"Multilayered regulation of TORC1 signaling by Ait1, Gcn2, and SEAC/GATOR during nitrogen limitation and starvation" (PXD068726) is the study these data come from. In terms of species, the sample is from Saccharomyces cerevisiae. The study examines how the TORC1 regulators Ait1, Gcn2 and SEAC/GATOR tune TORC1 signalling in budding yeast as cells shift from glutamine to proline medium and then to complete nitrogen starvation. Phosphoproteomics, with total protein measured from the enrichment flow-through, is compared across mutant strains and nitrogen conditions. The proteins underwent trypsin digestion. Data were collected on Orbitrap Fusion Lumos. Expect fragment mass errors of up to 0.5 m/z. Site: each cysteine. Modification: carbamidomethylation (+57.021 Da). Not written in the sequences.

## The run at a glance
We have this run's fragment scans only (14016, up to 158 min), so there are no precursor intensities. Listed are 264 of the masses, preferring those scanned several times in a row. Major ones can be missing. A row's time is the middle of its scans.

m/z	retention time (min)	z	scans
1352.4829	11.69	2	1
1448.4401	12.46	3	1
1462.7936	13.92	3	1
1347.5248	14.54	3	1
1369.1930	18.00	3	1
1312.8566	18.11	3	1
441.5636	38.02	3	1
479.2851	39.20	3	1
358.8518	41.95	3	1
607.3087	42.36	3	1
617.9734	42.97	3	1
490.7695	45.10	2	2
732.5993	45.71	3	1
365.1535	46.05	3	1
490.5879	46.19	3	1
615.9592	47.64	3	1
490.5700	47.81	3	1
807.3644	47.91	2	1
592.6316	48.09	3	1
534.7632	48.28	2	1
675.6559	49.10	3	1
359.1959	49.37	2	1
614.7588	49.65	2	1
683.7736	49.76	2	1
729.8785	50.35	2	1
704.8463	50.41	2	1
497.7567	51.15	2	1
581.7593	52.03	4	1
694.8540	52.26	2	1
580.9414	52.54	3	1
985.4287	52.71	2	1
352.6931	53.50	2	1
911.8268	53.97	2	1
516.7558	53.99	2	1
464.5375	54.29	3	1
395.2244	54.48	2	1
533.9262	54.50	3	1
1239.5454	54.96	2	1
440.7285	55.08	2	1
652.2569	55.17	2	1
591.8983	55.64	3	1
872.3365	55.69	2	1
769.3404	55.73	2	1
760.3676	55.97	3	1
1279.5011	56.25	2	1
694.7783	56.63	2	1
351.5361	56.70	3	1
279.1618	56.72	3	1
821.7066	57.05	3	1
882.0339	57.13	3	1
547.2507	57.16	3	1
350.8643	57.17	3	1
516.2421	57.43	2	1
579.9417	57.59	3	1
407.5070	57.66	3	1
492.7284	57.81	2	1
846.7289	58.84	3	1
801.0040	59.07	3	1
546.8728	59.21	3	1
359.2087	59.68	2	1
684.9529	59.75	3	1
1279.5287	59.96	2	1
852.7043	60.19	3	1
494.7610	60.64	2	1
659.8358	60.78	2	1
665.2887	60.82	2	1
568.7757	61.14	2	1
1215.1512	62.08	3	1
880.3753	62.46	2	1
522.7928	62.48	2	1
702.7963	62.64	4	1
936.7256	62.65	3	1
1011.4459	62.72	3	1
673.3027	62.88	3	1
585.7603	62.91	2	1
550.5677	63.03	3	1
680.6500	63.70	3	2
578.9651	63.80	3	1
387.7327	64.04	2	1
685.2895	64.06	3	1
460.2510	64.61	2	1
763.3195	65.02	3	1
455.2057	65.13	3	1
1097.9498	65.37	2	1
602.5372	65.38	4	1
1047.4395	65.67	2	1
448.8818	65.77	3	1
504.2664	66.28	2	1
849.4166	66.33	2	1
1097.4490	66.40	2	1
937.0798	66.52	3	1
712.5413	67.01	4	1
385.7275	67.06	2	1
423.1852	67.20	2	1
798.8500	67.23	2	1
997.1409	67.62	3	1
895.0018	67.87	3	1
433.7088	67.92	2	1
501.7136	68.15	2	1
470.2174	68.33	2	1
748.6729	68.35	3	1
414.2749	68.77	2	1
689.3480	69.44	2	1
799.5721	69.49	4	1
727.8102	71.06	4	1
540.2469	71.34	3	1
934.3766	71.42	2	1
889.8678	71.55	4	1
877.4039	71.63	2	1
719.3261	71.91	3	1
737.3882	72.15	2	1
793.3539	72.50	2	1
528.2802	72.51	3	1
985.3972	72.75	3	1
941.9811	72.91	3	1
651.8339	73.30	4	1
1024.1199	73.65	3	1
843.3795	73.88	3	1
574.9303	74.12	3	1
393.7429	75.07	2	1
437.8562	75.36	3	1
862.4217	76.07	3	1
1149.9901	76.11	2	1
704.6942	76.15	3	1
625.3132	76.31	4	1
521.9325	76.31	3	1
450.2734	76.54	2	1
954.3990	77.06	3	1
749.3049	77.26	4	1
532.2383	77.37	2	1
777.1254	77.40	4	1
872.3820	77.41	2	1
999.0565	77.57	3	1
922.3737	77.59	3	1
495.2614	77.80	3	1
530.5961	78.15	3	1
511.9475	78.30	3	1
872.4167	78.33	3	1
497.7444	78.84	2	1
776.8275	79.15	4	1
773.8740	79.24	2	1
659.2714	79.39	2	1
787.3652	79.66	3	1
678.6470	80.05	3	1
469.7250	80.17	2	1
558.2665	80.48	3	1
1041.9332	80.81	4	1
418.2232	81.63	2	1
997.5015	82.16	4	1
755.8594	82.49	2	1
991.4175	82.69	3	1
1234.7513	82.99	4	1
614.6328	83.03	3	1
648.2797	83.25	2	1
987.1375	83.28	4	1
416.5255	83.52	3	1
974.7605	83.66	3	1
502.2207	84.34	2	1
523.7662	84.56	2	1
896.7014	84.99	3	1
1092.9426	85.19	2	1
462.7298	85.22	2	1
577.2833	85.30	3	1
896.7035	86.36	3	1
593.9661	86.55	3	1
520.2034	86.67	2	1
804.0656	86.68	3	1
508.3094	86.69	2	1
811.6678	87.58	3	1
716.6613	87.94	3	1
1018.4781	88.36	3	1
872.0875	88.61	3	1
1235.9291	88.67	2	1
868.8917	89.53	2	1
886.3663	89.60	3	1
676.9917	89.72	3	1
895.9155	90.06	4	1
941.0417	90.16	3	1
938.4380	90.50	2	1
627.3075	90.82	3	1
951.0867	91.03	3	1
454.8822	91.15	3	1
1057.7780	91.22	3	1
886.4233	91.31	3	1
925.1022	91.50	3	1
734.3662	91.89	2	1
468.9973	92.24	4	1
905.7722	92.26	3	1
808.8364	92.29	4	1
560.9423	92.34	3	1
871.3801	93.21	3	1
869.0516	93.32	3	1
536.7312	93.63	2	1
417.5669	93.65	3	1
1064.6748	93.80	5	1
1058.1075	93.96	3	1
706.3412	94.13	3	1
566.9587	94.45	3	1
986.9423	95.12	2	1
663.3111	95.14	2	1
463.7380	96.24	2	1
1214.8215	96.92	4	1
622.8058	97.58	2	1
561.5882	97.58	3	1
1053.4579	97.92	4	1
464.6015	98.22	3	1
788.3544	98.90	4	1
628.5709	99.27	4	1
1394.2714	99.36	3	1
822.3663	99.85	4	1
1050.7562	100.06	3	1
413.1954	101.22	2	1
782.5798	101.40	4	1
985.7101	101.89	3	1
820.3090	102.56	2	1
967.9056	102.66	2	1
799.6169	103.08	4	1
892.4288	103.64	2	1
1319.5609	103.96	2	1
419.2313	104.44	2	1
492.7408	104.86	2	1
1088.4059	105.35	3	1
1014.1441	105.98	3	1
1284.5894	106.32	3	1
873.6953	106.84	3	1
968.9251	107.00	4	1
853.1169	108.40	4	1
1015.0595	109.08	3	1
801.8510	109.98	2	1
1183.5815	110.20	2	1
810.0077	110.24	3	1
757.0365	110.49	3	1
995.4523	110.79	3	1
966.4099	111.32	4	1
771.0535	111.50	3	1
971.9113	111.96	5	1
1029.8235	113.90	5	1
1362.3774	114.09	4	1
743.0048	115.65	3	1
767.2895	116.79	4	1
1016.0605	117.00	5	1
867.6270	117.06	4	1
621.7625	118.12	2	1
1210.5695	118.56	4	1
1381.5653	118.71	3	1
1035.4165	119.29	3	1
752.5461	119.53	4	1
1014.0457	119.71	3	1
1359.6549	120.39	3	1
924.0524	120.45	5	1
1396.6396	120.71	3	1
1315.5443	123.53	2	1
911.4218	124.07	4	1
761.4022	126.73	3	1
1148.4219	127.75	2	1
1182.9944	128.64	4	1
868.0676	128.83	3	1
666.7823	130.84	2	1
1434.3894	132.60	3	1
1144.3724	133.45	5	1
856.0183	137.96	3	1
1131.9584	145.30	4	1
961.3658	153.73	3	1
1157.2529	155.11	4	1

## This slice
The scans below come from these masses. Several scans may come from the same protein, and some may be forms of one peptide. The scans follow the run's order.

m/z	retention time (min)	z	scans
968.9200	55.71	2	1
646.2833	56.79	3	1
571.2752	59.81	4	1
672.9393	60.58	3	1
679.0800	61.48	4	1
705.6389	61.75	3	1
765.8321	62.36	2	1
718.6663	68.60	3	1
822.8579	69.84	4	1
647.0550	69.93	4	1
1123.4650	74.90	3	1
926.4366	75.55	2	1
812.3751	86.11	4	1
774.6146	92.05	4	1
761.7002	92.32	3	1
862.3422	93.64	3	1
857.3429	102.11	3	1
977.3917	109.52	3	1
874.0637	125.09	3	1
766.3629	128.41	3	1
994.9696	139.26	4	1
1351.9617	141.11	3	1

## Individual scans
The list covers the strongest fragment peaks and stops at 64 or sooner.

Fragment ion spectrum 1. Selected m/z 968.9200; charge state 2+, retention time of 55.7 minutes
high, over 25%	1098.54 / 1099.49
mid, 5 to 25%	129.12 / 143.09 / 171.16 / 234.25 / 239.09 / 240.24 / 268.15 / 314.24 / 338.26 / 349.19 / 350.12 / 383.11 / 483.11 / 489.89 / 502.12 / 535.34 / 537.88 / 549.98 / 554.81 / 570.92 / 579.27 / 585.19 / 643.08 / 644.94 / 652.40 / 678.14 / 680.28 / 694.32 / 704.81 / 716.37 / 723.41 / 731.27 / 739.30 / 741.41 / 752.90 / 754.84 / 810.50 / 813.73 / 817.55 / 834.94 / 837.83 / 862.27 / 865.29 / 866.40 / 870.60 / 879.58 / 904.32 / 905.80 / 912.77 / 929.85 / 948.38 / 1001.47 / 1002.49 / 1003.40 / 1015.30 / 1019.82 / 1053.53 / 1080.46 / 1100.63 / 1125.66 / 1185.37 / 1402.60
Fragment ions: [(234.25, "y2"), (349.19, "y3"), (579.27, "y5"), (716.37, "y6"), (904.32, "y8"), (1001.47, "y9"), (1098.54, "y10"), (549.98, "y10++"), (171.16, "b2"), (338.26, "b3"), (129.12, "y1-H2O"), (834.94, "y16-H3PO4++"), (240.24, "b3-H3PO4"), (741.41, "b8-H3PO4"), (143.09, "a2"), (1002.49, "y9 13C"), (1099.49, "y10 13C")]
Likeliest peptide: AVS[Phospho]PTDSTPPSTHTEDSK
Conf.: 0.95

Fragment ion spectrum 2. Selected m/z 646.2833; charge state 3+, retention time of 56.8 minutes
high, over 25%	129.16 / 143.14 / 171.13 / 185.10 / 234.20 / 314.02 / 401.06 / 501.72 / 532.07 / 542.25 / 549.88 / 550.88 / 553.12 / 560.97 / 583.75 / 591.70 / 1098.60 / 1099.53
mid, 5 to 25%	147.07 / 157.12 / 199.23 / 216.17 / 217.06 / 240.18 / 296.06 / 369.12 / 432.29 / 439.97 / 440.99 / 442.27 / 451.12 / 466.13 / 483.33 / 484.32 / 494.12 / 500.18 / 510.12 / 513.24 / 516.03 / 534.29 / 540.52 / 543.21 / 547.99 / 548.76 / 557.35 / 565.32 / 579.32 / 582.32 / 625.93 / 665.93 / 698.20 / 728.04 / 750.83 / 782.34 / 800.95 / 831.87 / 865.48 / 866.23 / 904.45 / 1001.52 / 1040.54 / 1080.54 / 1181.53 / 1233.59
The same neutral mass as scan 1, in a different charge state. The peaks in common include scan 1's b2, y2, y5, y8, y9, y10 and y10++.
Fragment ions: [(147.07, "y1"), (234.20, "y2"), (579.32, "y5"), (904.45, "y8"), (1001.52, "y9"), (1098.60, "y10"), (549.88, "y10++"), (534.29, "y15+++"), (171.13, "b2"), (560.97, "b11++"), (129.16, "y1-H2O"), (216.17, "y2-H2O"), (217.06, "y2-NH3"), (240.18, "b3-H3PO4"), (553.12, "b6-H3PO4"), (143.14, "a2"), (501.72, "y9++ or y14+++"), (1099.53, "y10 13C")]
Likeliest peptide: AVS[Phospho]PTDSTPPSTHTEDSK
Conf.: 0.95

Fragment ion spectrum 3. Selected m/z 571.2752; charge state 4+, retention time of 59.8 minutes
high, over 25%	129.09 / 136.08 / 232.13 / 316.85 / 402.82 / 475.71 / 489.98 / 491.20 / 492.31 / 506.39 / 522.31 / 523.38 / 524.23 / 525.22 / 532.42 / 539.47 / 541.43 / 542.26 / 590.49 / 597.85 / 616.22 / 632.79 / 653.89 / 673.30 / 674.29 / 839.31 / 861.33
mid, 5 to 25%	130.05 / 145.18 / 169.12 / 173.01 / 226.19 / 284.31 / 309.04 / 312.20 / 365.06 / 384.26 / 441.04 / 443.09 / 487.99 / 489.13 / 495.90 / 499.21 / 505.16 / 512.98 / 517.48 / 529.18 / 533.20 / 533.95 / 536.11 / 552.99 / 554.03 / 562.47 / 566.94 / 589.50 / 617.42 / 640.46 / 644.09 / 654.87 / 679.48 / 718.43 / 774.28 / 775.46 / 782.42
Fragment ions: [(284.31, "y2"), (529.18, "y5"), (616.22, "y6"), (673.30, "y7"), (774.28, "y8"), (861.33, "y9"), (495.90, "y10++"), (489.98, "b8++"), (590.49, "b10++"), (129.09, "y1-H2O"), (384.26, "b7-H3PO4++"), (541.43, "b10-H3PO4++"), (597.85, "b11-H3PO4++"), (566.94, "precursor-H2O++++"), (617.42, "y6 13C")]
Likeliest peptide: KRSST[Phospho]PQISNIESTGSGGMHK
Conf.: 0.50
Other candidates: KRS[Phospho]STPQISNIESTGSGGMHK, 0.25; KRSS[Phospho]TPQISNIESTGSGGMHK, 0.20

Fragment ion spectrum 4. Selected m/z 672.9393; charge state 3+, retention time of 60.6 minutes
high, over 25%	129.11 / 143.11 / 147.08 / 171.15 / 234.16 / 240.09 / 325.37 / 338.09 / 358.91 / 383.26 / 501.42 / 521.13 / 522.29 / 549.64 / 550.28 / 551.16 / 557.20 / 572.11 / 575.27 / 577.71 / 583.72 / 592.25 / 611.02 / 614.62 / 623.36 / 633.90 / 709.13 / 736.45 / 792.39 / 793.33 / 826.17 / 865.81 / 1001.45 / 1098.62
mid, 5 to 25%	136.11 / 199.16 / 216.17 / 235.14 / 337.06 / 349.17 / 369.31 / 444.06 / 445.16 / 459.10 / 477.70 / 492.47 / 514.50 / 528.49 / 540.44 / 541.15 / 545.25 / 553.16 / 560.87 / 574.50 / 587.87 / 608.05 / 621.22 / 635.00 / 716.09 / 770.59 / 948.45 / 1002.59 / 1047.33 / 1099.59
Against scan 2, this peptide measures about 79.97 Da heavier. Shared peaks include scan 2's b2, y1, y2, y9, y10 and y10++. Shifted by that mass, divided by the ion's charge: scan 2's y15+++ to 560.87.
Fragment ions: [(147.08, "y1"), (234.16, "y2"), (349.17, "y3"), (358.91, "y6++"), (1001.45, "y9"), (501.42, "y9++"), (1098.62, "y10"), (549.64, "y10++"), (528.49, "y14+++"), (560.87, "y15+++"), (171.15, "b2"), (338.09, "b3"), (557.20, "b10++"), (770.59, "b14++"), (129.11, "y1-H2O"), (216.17, "y2-H2O"), (240.09, "b3-H3PO4"), (143.11, "a2"), (1002.59, "y9 13C"), (1099.59, "y10 13C")]
Likeliest peptide: AVS[Phospho]PTDST[Phospho]PPSTHTEDSK
Conf.: 0.50
Other candidates: AVS[Phospho]PTDS[Phospho]TPPSTHTEDSK, 0.40

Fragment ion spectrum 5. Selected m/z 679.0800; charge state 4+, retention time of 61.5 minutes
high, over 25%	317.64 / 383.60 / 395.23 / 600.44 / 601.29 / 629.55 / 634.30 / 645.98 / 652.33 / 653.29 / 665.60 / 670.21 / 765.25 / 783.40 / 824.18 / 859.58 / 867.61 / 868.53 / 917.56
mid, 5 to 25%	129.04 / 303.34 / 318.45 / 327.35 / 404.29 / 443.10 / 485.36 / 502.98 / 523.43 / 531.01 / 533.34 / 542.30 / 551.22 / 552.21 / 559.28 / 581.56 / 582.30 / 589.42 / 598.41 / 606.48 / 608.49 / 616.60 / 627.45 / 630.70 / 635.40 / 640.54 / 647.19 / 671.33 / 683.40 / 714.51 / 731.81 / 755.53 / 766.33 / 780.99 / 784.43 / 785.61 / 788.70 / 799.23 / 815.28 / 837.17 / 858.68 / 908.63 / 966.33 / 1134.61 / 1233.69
Fragment ions: [(303.34, "y2"), (404.29, "y3"), (600.44, "y5"), (966.33, "y17++"), (859.58, "y24+++"), (395.23, "b4"), (670.21, "b7"), (783.40, "b8"), (129.04, "y1-H2O"), (917.56, "y8-H3PO4"), (867.61, "y16-H3PO4++"), (551.22, "b6-H2O"), (652.33, "b7-H2O"), (485.36, "b10++ or y4-H2O"), (582.30, "y5-H2O or y15+++"), (683.40, "y6-H3PO4 or b14-H2O++"), (824.18, "y15-H3PO4++ or b24-H3PO4+++"), (601.29, "y5 13C"), (671.33, "b7 13C"), (784.43, "b8 13C")]
Likeliest peptide: HSGISSTLVSANNDNNSPHT[Phospho]PVTRK
Conf.: 0.85
Other candidates: HSGISSTLVSANNDNNS[Phospho]PHTPVTRK, 0.10

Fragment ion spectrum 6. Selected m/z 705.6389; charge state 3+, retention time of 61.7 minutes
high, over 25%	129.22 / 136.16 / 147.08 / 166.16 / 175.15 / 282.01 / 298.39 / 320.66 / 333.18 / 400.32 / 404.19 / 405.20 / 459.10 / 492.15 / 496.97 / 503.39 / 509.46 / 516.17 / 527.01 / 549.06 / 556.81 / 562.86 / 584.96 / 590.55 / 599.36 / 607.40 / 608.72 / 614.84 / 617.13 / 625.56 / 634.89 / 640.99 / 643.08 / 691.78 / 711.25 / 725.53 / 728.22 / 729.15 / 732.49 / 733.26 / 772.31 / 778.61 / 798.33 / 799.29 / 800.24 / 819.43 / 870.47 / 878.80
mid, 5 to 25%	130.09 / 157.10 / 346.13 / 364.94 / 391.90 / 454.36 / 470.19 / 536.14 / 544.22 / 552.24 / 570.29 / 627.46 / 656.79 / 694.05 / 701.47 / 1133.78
Fragment ions: no assignments
Likeliest peptide: unknown

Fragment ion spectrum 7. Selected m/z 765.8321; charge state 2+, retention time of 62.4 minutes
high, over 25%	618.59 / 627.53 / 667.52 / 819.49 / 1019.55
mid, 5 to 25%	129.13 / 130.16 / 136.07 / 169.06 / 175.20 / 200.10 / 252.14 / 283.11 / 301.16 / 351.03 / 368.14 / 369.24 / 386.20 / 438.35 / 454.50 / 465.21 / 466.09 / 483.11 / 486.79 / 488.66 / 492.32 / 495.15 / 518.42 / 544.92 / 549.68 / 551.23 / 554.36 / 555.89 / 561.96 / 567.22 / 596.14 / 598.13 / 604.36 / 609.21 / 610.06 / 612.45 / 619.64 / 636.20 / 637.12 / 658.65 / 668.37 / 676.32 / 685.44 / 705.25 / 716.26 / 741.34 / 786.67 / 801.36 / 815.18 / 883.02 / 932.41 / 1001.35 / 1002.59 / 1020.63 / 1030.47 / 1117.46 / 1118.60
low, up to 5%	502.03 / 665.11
Fragment ions: [(492.32, "y5"), (716.26, "y7"), (1030.47, "y10"), (1117.46, "y11"), (301.16, "b3"), (129.13, "y1-H2O"), (130.16, "y1-NH3"), (705.25, "y8-H3PO4"), (819.49, "y9-H3PO4"), (932.41, "y10-H3PO4"), (1019.55, "y11-H3PO4"), (169.06, "b2-H2O"), (283.11, "b3-H2O"), (483.11, "b5-H2O"), (386.20, "a4"), (1020.63, "y11-H3PO4 13C")]
Likeliest peptide: EGNISINSGS[Phospho]GNSSK
Conf.: 0.45
Other candidates: EGNISINS[Phospho]GSGNSSK, 0.25; EGNISINSGSGNSS[Phospho]K, 0.15; EGNISINSGSGNS[Phospho]SK, 0.10

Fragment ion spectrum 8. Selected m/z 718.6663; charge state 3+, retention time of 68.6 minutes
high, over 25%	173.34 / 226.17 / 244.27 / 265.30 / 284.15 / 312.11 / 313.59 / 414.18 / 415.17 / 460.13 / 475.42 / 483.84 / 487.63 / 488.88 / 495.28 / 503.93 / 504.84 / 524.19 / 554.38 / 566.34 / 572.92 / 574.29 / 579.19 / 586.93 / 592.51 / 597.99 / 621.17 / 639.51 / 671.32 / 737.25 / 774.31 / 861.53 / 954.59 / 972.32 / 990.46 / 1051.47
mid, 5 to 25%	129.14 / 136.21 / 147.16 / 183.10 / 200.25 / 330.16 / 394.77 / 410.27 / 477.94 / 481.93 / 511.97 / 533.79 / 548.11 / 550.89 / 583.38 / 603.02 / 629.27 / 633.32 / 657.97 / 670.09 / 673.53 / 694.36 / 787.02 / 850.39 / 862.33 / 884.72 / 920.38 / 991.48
Fragment ions: [(147.16, "y1"), (284.15, "y2"), (265.30, "y5++"), (774.31, "y8"), (861.53, "y9"), (990.46, "y10"), (244.27, "b2"), (737.25, "b6"), (850.39, "b7"), (1051.47, "b9"), (226.17, "b2-H2O"), (414.18, "b4-H3PO4"), (920.38, "b8-NH3"), (533.79, "b10-H3PO4++"), (129.14, "a1 or y1-H2O"), (991.48, "y10 13C")]
Likeliest peptide: RSST[Phospho]PQISNIESTGSGGMHK
Conf.: 0.50
Other candidates: RSS[Phospho]TPQISNIESTGSGGMHK, 0.25; RS[Phospho]STPQISNIESTGSGGMHK, 0.20

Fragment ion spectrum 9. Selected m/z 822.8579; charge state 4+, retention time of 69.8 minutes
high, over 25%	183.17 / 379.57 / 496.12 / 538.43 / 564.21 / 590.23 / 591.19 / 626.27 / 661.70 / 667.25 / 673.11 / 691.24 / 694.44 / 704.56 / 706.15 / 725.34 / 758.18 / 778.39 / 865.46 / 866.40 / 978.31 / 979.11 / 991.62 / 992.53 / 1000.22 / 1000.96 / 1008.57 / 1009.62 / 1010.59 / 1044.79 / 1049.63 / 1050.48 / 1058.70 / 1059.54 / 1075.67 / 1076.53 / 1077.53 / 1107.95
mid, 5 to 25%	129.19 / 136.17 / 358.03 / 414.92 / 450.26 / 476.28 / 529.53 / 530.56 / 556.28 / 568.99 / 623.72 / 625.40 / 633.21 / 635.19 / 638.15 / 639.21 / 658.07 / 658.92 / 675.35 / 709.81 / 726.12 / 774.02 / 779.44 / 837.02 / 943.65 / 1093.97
Fragment ions: [(476.28, "y4"), (590.23, "y6"), (691.24, "y7"), (778.39, "y8"), (865.46, "y9"), (978.31, "y10"), (1075.67, "y11"), (556.28, "b4"), (758.18, "b6"), (379.57, "b6++"), (1008.57, "b8"), (709.81, "b11++"), (1000.96, "b16++"), (129.19, "y1-H2O"), (625.40, "b5-H2O"), (725.34, "b12-H3PO4++"), (1058.70, "b18-H3PO4++ or y28+++"), (136.17, "imm Y"), (591.19, "y6 13C"), (779.44, "y8 13C"), (866.40, "y9 13C"), (1076.53, "y11 13C")]
Likeliest peptide: DFRHSDSYS[Phospho]ENETNHTNVPISSTGGTNNK
Conf.: 0.55
Other candidates: DFRHSDS[Phospho]YSENETNHTNVPISSTGGTNNK, 0.30

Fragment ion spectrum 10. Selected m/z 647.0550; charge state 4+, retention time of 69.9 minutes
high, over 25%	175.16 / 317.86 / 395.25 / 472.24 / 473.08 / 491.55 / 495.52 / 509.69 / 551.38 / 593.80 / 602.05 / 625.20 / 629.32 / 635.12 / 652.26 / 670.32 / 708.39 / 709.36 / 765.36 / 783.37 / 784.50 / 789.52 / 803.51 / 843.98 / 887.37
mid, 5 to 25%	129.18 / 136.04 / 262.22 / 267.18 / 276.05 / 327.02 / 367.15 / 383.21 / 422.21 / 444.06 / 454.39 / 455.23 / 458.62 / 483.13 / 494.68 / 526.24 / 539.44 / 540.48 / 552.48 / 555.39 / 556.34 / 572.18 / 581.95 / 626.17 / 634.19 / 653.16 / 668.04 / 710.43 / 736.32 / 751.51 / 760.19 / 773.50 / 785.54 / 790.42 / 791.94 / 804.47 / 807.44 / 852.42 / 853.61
Against scan 5, the neutral mass is about 128.10 Da lighter. Shared peaks include scan 5's b7 and b8. Shifted by that mass: that scan's y2 to 175.16 (y1 here), y5 to 472.24 (y4 here).
Fragment ions: [(175.16, "y1"), (472.24, "y4"), (887.37, "y7"), (773.50, "y13++"), (852.42, "y15++"), (670.32, "b7"), (783.37, "b8"), (555.39, "y5-H3PO4"), (789.52, "y7-H3PO4"), (803.51, "y15-H3PO4++"), (652.26, "b7-H2O"), (765.36, "b8-H2O"), (367.15, "a4"), (395.25, "b4 or y7-H3PO4++"), (653.16, "b7-H2O 13C"), (784.50, "b8 13C")]
Likeliest peptide: HSGISSTLVSANNDNNSPHT[Phospho]PVTR
Conf.: 0.70
Other candidates: HSGISSTLVSANNDNNS[Phospho]PHTPVTR, 0.30

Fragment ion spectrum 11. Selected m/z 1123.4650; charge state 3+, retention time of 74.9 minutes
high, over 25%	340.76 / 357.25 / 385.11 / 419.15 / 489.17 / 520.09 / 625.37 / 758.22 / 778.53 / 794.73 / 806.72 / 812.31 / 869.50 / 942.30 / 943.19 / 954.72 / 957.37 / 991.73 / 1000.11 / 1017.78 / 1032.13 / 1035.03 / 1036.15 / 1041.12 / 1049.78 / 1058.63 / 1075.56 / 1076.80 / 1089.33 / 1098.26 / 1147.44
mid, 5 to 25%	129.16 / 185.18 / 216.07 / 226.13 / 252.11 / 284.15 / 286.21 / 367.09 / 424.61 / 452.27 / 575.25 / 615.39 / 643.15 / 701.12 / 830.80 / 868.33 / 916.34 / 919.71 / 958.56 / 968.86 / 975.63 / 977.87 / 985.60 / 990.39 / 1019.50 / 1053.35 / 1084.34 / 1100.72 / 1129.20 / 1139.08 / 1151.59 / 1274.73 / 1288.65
Fragment ions: [(778.53, "y8"), (1075.56, "y11"), (1288.65, "y13"), (419.15, "b3"), (643.15, "b5"), (758.22, "b6"), (990.39, "b15++"), (1041.12, "b16++"), (129.16, "y1-H2O"), (357.25, "y3-H2O"), (625.37, "b5-H2O"), (701.12, "b11-H3PO4++"), (991.73, "b16-H3PO4++"), (1098.26, "b17++ or b18-H3PO4++"), (1147.44, "b18++ or b19-H3PO4++")]
Likeliest peptide: DFRHSDSY[Phospho]S[Phospho]ENETNHTNVPISSTGGTNNK
Conf.: 0.15
Other candidates: DFRHSDS[Phospho]YS[Phospho]ENETNHTNVPISSTGGTNNK, 0.15; DFRHSDSYS[Phospho]ENET[Phospho]NHTNVPISSTGGTNNK, 0.10; DFRHSDS[Phospho]Y[Phospho]SENETNHTNVPISSTGGTNNK, 0.10

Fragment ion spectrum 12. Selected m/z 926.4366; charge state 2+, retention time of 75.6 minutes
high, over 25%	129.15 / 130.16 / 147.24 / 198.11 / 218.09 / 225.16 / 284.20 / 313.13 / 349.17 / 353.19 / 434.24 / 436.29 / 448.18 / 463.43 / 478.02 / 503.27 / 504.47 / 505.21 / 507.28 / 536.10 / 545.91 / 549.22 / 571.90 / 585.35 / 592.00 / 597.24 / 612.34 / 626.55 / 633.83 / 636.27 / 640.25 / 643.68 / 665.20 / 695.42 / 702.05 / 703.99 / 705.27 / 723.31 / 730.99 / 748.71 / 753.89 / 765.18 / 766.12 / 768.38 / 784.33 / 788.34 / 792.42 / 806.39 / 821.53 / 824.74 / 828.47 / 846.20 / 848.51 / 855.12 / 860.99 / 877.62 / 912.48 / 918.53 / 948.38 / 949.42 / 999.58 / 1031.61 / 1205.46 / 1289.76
Fragment ions: [(349.17, "y3"), (436.29, "y4"), (549.22, "y5"), (636.27, "y6"), (723.31, "y7"), (948.38, "y9"), (860.99, "y17-H2O++"), (448.18, "b5-H3PO4"), (806.39, "b9-H3PO4"), (1205.46, "b13-H3PO4"), (877.62, "precursor-H3PO4++"), (949.42, "y9 13C")]
Likeliest peptide: IGGT[Phospho]HSGLTPQSSISSDK
Conf.: 0.55
Other candidates: IGGTHS[Phospho]GLTPQSSISSDK, 0.30; IGGTHSGLT[Phospho]PQSSISSDK, 0.05

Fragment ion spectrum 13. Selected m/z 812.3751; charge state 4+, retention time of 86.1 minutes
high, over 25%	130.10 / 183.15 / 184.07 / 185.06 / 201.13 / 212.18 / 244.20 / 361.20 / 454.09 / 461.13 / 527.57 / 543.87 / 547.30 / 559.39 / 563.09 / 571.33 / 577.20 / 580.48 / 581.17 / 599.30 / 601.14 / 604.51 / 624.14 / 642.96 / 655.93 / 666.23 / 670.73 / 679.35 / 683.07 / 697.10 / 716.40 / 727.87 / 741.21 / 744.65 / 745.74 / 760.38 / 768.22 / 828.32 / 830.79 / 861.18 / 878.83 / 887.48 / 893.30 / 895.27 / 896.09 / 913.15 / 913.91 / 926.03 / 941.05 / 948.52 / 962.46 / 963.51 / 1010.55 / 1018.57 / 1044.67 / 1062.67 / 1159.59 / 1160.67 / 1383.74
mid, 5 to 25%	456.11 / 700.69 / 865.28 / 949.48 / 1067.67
Fragment ions: [(361.20, "y3"), (559.39, "y5"), (760.38, "y7"), (948.52, "y9"), (1062.67, "y10"), (1159.59, "y11"), (580.48, "y11++"), (697.10, "b6"), (893.30, "b8"), (543.87, "b15+++"), (1044.67, "b19++"), (244.20, "y2-H2O"), (830.79, "b16-H3PO4++"), (895.27, "b17-H3PO4++"), (949.48, "y9 13C"), (1160.67, "y11 13C")]
Likeliest peptide: EDAHEDPVS[Phospho]PKAGSEEEISPNSTSNVVVSR
Conf.: 0.50
Other candidates: EDAHEDPVSPKAGS[Phospho]EEEISPNSTSNVVVSR, 0.25; EDAHEDPVSPKAGSEEEIS[Phospho]PNSTSNVVVSR, 0.15

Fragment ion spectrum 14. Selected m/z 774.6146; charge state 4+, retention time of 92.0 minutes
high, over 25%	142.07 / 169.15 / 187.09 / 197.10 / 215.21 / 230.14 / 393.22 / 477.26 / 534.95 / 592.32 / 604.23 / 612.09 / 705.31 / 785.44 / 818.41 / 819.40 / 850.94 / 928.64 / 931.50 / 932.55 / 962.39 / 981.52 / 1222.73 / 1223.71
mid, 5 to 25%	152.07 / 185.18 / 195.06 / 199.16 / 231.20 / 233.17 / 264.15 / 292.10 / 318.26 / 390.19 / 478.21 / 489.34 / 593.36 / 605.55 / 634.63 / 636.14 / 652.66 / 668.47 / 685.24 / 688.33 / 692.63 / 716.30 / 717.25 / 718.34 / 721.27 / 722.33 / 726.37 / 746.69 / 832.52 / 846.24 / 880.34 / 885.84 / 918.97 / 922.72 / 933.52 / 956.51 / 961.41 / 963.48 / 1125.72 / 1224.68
Fragment ions: [(390.19, "y4"), (477.26, "y5"), (592.32, "y6"), (705.31, "y7"), (818.41, "y8"), (931.50, "y9"), (534.95, "y10++"), (1125.72, "y11"), (1222.73, "y12"), (612.09, "y12++"), (668.47, "y13++"), (961.41, "y26+++"), (215.21, "b2"), (688.33, "y7-NH3"), (197.10, "b2-H2O"), (187.09, "a2"), (928.64, "b16-H2O++ or y26-H3PO4+++"), (478.21, "y5 13C"), (593.36, "y6 13C"), (819.40, "y8 13C"), (932.55, "y9 13C"), (1223.71, "y12 13C")]
Likeliest peptide: LTESTVNHTNHS[Phospho]DDELPGHLLLDSGASR
Conf.: 0.65
Other candidates: LTESTVNHT[Phospho]NHSDDELPGHLLLDSGASR, 0.20

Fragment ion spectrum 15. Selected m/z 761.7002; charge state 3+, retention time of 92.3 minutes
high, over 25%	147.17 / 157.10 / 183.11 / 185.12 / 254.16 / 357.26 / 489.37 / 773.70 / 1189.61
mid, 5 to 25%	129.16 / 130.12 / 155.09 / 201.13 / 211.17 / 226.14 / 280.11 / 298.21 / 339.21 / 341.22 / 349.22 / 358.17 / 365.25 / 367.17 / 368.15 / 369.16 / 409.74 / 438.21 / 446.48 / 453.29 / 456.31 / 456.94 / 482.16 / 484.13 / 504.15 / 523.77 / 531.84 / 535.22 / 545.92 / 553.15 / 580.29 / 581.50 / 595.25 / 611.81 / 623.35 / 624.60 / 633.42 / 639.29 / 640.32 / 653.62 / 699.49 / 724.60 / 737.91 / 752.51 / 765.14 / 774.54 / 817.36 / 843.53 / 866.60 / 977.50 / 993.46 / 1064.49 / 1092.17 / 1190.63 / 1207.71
Fragment ions: [(147.17, "y1"), (357.26, "y3"), (456.31, "y4"), (611.81, "y11++"), (773.70, "y14++"), (185.12, "b2"), (580.29, "b5"), (129.16, "y1-H2O"), (130.12, "y1-NH3"), (339.21, "y3-H2O"), (254.16, "b3-H3PO4"), (367.17, "b4-H3PO4"), (157.10, "a2"), (482.16, "b5-H3PO4 or b10-H3PO4++"), (817.36, "b8-H2O or y15++"), (358.17, "y3 13C")]
Likeliest peptide: SPS[Phospho]IDASPPENNSSHNIVPIK
Conf.: 0.65
Other candidates: SPSIDAS[Phospho]PPENNSSHNIVPIK, 0.20; S[Phospho]PSIDASPPENNSSHNIVPIK, 0.10

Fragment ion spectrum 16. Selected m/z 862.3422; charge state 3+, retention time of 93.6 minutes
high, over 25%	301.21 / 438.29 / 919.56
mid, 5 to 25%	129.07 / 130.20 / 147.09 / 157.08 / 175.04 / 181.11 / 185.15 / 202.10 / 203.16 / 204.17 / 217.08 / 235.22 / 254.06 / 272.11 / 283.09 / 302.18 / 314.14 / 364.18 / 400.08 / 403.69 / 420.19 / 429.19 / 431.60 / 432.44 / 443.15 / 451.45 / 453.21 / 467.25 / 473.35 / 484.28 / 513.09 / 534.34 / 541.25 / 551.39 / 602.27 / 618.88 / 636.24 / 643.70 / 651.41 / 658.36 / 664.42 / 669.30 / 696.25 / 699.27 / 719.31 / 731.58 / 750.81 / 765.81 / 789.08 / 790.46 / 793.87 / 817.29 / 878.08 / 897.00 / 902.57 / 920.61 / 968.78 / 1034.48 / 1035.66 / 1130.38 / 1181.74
Fragment ions: [(147.09, "y1"), (204.17, "y2"), (301.21, "y3"), (438.29, "y4"), (551.39, "y5"), (664.42, "y6"), (919.56, "y9"), (1034.48, "y10"), (1181.74, "y11"), (203.16, "b2"), (129.07, "y1-H2O"), (534.34, "y5-NH3"), (902.57, "y9-NH3"), (185.15, "b2-H2O"), (272.11, "b3-H2O"), (473.35, "b5-H3PO4"), (602.27, "b6-H3PO4"), (467.25, "b9-H3PO4++"), (968.78, "b18-H3PO4++"), (175.04, "a2"), (920.61, "y9 13C")]
Likeliest peptide: DSSNS[Phospho]EDSEDEEM[Oxidation]DGPTLLHPGK
Conf.: 0.50
Other candidates: DSSNSEDS[Phospho]EDEEM[Oxidation]DGPTLLHPGK, 0.30; DSS[Phospho]NSEDSEDEEM[Oxidation]DGPTLLHPGK, 0.20

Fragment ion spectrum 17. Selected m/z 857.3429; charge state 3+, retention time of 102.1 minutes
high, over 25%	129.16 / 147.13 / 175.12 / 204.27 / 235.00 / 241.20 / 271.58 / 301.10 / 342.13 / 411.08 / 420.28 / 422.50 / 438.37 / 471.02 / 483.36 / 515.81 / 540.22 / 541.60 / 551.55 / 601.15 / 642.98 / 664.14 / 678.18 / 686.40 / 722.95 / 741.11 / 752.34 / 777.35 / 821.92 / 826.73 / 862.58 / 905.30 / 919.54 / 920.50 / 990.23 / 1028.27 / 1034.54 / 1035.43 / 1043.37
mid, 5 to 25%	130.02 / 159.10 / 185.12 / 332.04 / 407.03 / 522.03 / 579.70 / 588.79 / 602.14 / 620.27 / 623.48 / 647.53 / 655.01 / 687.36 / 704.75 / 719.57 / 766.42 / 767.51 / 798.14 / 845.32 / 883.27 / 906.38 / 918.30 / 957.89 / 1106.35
Fragment ions: [(147.13, "y1"), (204.27, "y2"), (301.10, "y3"), (438.37, "y4"), (551.55, "y5"), (862.58, "y8"), (919.54, "y9"), (1034.54, "y10"), (722.95, "y19+++"), (129.16, "y1-H2O"), (420.28, "y4-H2O"), (185.12, "b2-H2O"), (719.57, "b13-H3PO4++"), (175.12, "a2")]
Likeliest peptide: DSSNS[Phospho]EDSEDEEMDGPTLLHPGK as its M+1 isotope
Conf.: 0.30
Other candidates: DSSNSEDS[Phospho]EDEEMDGPTLLHPGK as its M+1 isotope, 0.30; DS[Phospho]SNSEDSEDEEMDGPTLLHPGK as its M+1 isotope, 0.20; DSS[Phospho]NSEDSEDEEMDGPTLLHPGK as its M+1 isotope, 0.15

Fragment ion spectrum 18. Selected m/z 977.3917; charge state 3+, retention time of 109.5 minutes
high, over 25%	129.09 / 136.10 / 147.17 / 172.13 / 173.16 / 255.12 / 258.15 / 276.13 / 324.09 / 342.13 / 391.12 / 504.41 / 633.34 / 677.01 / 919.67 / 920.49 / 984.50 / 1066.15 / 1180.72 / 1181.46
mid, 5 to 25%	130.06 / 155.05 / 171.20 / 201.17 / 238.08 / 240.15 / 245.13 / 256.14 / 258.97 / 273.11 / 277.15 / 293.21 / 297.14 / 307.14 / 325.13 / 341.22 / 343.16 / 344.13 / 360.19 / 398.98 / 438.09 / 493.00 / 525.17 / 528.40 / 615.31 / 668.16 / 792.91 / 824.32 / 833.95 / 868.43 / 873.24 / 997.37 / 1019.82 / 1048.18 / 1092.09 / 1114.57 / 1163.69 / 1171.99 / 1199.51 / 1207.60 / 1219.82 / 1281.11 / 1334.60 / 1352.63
Fragment ions: [(147.17, "y1"), (276.13, "y2"), (391.12, "y3"), (504.41, "y4"), (633.34, "y5"), (1180.72, "y9"), (1352.63, "y11"), (677.01, "y11++"), (1114.57, "y18++"), (1171.99, "y19++"), (172.13, "b2"), (273.11, "b3"), (360.19, "b4"), (1092.09, "b19++"), (129.09, "y1-H2O"), (615.31, "y5-H2O"), (1334.60, "y11-H2O"), (919.67, "y16-H3PO4++"), (155.05, "b2-NH3"), (255.12, "b3-H2O"), (342.13, "b4-H2O"), (245.13, "a3"), (136.10, "imm Y")]
Likeliest peptide: NGTSIDDYEGDES[Phospho]DGDRIYDEIDEK
Conf.: 0.85
Other candidates: NGTSIDDY[Phospho]EGDESDGDRIYDEIDEK, 0.10

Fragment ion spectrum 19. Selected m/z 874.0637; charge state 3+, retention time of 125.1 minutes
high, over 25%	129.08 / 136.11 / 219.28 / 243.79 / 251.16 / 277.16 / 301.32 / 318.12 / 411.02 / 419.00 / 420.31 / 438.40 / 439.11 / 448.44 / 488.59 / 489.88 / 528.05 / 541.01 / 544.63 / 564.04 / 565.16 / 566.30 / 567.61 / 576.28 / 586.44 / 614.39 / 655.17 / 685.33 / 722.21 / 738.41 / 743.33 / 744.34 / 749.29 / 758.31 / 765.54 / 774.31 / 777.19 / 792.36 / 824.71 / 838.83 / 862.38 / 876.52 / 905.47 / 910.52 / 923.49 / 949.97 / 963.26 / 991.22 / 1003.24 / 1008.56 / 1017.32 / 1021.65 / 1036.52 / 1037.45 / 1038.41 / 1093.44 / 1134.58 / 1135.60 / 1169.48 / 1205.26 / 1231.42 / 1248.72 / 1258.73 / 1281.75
Fragment ions: [(301.32, "y3"), (438.40, "y4"), (765.54, "y7"), (419.00, "y8++"), (923.49, "y9"), (1169.48, "y11"), (744.34, "y14++"), (411.02, "b6++"), (1134.58, "b9"), (1231.42, "b10"), (774.31, "b20+++"), (129.08, "y1-H2O"), (420.31, "y4-H2O"), (1036.52, "b9-H3PO4"), (567.61, "b10-H3PO4++ or b9++"), (1021.65, "y10-NH3 or b8"), (136.11, "imm Y"), (1135.60, "b9 13C")]
Likeliest peptide: S[Phospho]RTNDS[Phospho]SLLPGYMDSATLLHPGK
Conf.: 0.30
Other candidates: SRT[Phospho]NDS[Phospho]SLLPGYMDSATLLHPGK, 0.20; S[Phospho]RT[Phospho]NDSSLLPGYMDSATLLHPGK, 0.20; SRTNDS[Phospho]S[Phospho]LLPGYMDSATLLHPGK, 0.15

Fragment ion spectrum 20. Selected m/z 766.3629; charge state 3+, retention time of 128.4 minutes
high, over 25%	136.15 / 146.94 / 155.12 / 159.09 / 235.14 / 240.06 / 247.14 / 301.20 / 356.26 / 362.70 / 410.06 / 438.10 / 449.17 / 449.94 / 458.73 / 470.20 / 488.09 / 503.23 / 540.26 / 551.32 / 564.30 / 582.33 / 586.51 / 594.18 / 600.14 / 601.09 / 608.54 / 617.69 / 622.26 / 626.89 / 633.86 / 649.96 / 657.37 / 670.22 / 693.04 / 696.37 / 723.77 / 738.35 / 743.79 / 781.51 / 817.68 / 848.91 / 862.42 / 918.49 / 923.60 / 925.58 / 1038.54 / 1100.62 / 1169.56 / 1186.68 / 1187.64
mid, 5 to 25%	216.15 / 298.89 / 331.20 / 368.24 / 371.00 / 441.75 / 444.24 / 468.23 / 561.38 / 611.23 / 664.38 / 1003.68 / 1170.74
Fragment ions: [(146.94, "y1"), (301.20, "y3"), (438.10, "y4"), (551.32, "y5"), (664.38, "y6"), (923.60, "y9"), (1038.54, "y10"), (1169.56, "y11"), (743.79, "y14++"), (216.15, "b2"), (331.20, "b3"), (817.68, "b15++"), (600.14, "b6-H3PO4"), (670.22, "a6"), (136.15, "imm Y"), (1170.74, "y11 13C")]
Likeliest peptide: TNDS[Phospho]SLLPGYMDSATLLHPGK
Conf.: 0.45
Other candidates: TNDSS[Phospho]LLPGYMDSATLLHPGK, 0.40; TNDSSLLPGY[Phospho]MDSATLLHPGK, 0.10

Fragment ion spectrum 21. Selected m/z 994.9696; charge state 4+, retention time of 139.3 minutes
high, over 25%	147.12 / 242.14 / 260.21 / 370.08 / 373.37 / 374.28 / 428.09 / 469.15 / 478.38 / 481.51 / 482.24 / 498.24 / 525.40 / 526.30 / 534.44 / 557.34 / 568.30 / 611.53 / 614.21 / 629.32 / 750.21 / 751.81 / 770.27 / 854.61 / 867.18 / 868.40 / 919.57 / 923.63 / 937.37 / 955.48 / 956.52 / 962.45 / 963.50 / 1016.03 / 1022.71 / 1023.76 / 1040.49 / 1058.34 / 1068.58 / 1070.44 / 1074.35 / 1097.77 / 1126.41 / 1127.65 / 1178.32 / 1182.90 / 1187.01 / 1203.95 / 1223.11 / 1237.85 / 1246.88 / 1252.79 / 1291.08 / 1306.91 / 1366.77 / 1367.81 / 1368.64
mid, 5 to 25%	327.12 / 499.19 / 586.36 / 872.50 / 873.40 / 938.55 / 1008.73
Fragment ions: [(147.12, "y1"), (260.21, "y2"), (373.37, "y3"), (1127.65, "y9"), (1022.71, "y17++"), (498.24, "b4"), (611.53, "b5"), (854.61, "b7"), (428.09, "b7++"), (955.48, "b8"), (478.38, "b8++"), (1068.58, "b9"), (1252.79, "b11"), (1366.77, "b12"), (242.14, "y2-H2O"), (937.37, "b8-H2O"), (1367.81, "b12 13C")]
Likeliest peptide: RQNVLQDTLLANPPSAQSLADEEDDEDS[Phospho]DEDIILK
Conf.: 0.55
Other candidates: RQNVLQDTLLANPPSAQS[Phospho]LADEEDDEDSDEDIILK, 0.15; RQNVLQDTLLANPPS[Phospho]AQSLADEEDDEDSDEDIILK, 0.15

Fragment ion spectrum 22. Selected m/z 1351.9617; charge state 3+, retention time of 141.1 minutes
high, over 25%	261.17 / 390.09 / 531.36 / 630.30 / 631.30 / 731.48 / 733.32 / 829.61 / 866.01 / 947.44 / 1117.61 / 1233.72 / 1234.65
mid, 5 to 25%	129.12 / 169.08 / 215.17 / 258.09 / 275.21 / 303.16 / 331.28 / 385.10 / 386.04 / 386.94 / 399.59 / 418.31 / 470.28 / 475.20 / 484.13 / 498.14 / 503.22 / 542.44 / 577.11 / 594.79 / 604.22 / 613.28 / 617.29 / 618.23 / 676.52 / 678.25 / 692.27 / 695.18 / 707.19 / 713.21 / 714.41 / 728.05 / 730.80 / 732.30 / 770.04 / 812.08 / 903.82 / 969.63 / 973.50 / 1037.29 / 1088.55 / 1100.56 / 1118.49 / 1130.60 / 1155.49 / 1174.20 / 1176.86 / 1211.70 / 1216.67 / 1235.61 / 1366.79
Fragment ions: [(275.21, "y2"), (630.30, "y5"), (973.50, "y8"), (1233.72, "y10"), (617.29, "y10++"), (215.17, "b2"), (947.44, "b9"), (692.27, "b13++"), (129.12, "y1-H2O"), (613.28, "y5-NH3"), (1117.61, "b11-H3PO4"), (731.48, "y6 or y12++"), (1155.49, "y21++ or b23-H3PO4++"), (1118.49, "b11-H3PO4 13C"), (1234.65, "y10 13C")]
Likeliest peptide: ITSGSEDKEST[Phospho]PATFITGGDAFNSVDIPYELTPEEQK
Conf.: 0.50
Other candidates: ITSGSEDKES[Phospho]TPATFITGGDAFNSVDIPYELTPEEQK, 0.15; ITSGSEDKESTPATFITGGDAFNS[Phospho]VDIPYELTPEEQK, 0.10; ITSGSEDKESTPAT[Phospho]FITGGDAFNSVDIPYELTPEEQK, 0.05

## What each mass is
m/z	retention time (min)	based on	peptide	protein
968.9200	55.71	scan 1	AVS[Phospho]PTDSTPPSTHTEDSK	TY1B-DR6 (or a close relative)
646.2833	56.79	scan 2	AVS[Phospho]PTDSTPPSTHTEDSK	TY1B-DR6 (or a close relative)
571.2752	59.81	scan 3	KRSST[Phospho]PQISNIESTGSGGMHK (site uncertain)	TY1B-DR6 (or a close relative)
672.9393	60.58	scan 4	AVS[Phospho]PTDST[Phospho]PPSTHTEDSK (site uncertain)	TY1B-DR6 (or a close relative)
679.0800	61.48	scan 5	HSGISSTLVSANNDNNSPHT[Phospho]PVTRK (site uncertain)	POM34
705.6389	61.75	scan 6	unassigned	-
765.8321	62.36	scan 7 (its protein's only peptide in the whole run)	EGNISINSGS[Phospho]GNSSK (site uncertain)	SEC4 (rests on one peptide)
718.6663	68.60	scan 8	RSST[Phospho]PQISNIESTGSGGMHK (site uncertain)	TY1B-DR6 (or a close relative)
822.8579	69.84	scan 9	DFRHSDSYS[Phospho]ENETNHTNVPISSTGGTNNK (site uncertain)	TY1B-DR6 (or a close relative)
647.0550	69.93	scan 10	HSGISSTLVSANNDNNSPHT[Phospho]PVTR (site uncertain)	POM34
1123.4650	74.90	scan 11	DFRHSDSY[Phospho]S[Phospho]ENETNHTNVPISSTGGTNNK (only a guess)	TY1B-DR6 (or a close relative), if the peptide is right
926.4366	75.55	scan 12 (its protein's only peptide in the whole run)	IGGT[Phospho]HSGLTPQSSISSDK (site uncertain)	YMR196W (rests on one peptide)
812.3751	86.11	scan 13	EDAHEDPVS[Phospho]PKAGSEEEISPNSTSNVVVSR (site uncertain)	ATG19
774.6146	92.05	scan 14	LTESTVNHTNHS[Phospho]DDELPGHLLLDSGASR (site uncertain)	TY1B-DR6 (or a close relative)
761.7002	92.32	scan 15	SPS[Phospho]IDASPPENNSSHNIVPIK (site uncertain)	TY1B-DR6 (or a close relative)
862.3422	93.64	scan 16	DSSNS[Phospho]EDSEDEEM[Oxidation]DGPTLLHPGK (site uncertain)	YKR018C (or a close relative)
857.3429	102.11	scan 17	DSSNS[Phospho]EDSEDEEMDGPTLLHPGK as its M+1 isotope (site uncertain)	YKR018C (or a close relative)
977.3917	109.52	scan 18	NGTSIDDYEGDES[Phospho]DGDRIYDEIDEK (site uncertain)	POL1
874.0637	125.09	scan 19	S[Phospho]RTNDS[Phospho]SLLPGYMDSATLLHPGK (site uncertain)	IML2
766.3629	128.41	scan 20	TNDS[Phospho]SLLPGYMDSATLLHPGK (site uncertain)	IML2
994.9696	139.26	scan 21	RQNVLQDTLLANPPSAQSLADEEDDEDS[Phospho]DEDIILK (site uncertain)	POL1
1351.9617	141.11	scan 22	ITSGSEDKEST[Phospho]PATFITGGDAFNSVDIPYELTPEEQK (only a guess)	YKR018C (or a close relative), if the peptide is right

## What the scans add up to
- Scans 1, 2, 3, 4, 8, 9, 14 and 15: 6 peptides of Transposon Ty1-DR6 Gag-Pol polyprotein (TY1B-DR6, P0C2I3). These scans cover residues 439-466, 958-975, 1002-1022, 1047-1075 and 1093-1113 of its 1755 residues. Each could also come from a close relative. Scan 11 may belong here too.
- Scans 5 and 10: 2 peptides of Nucleoporin POM34 (POM34, Q12445). These scans cover residues 254-278 of its 299 residues.
- Scans 18 and 21: 2 peptides of DNA polymerase alpha catalytic subunit A (POL1, P13382). These scans cover residues 19-43 and 247-281 of its 1468 residues.
- Scans 19 and 20: 2 peptides of Inclusion body clearance protein IML2 (IML2, P47031). These scans cover residues 378-400 of its 731 residues.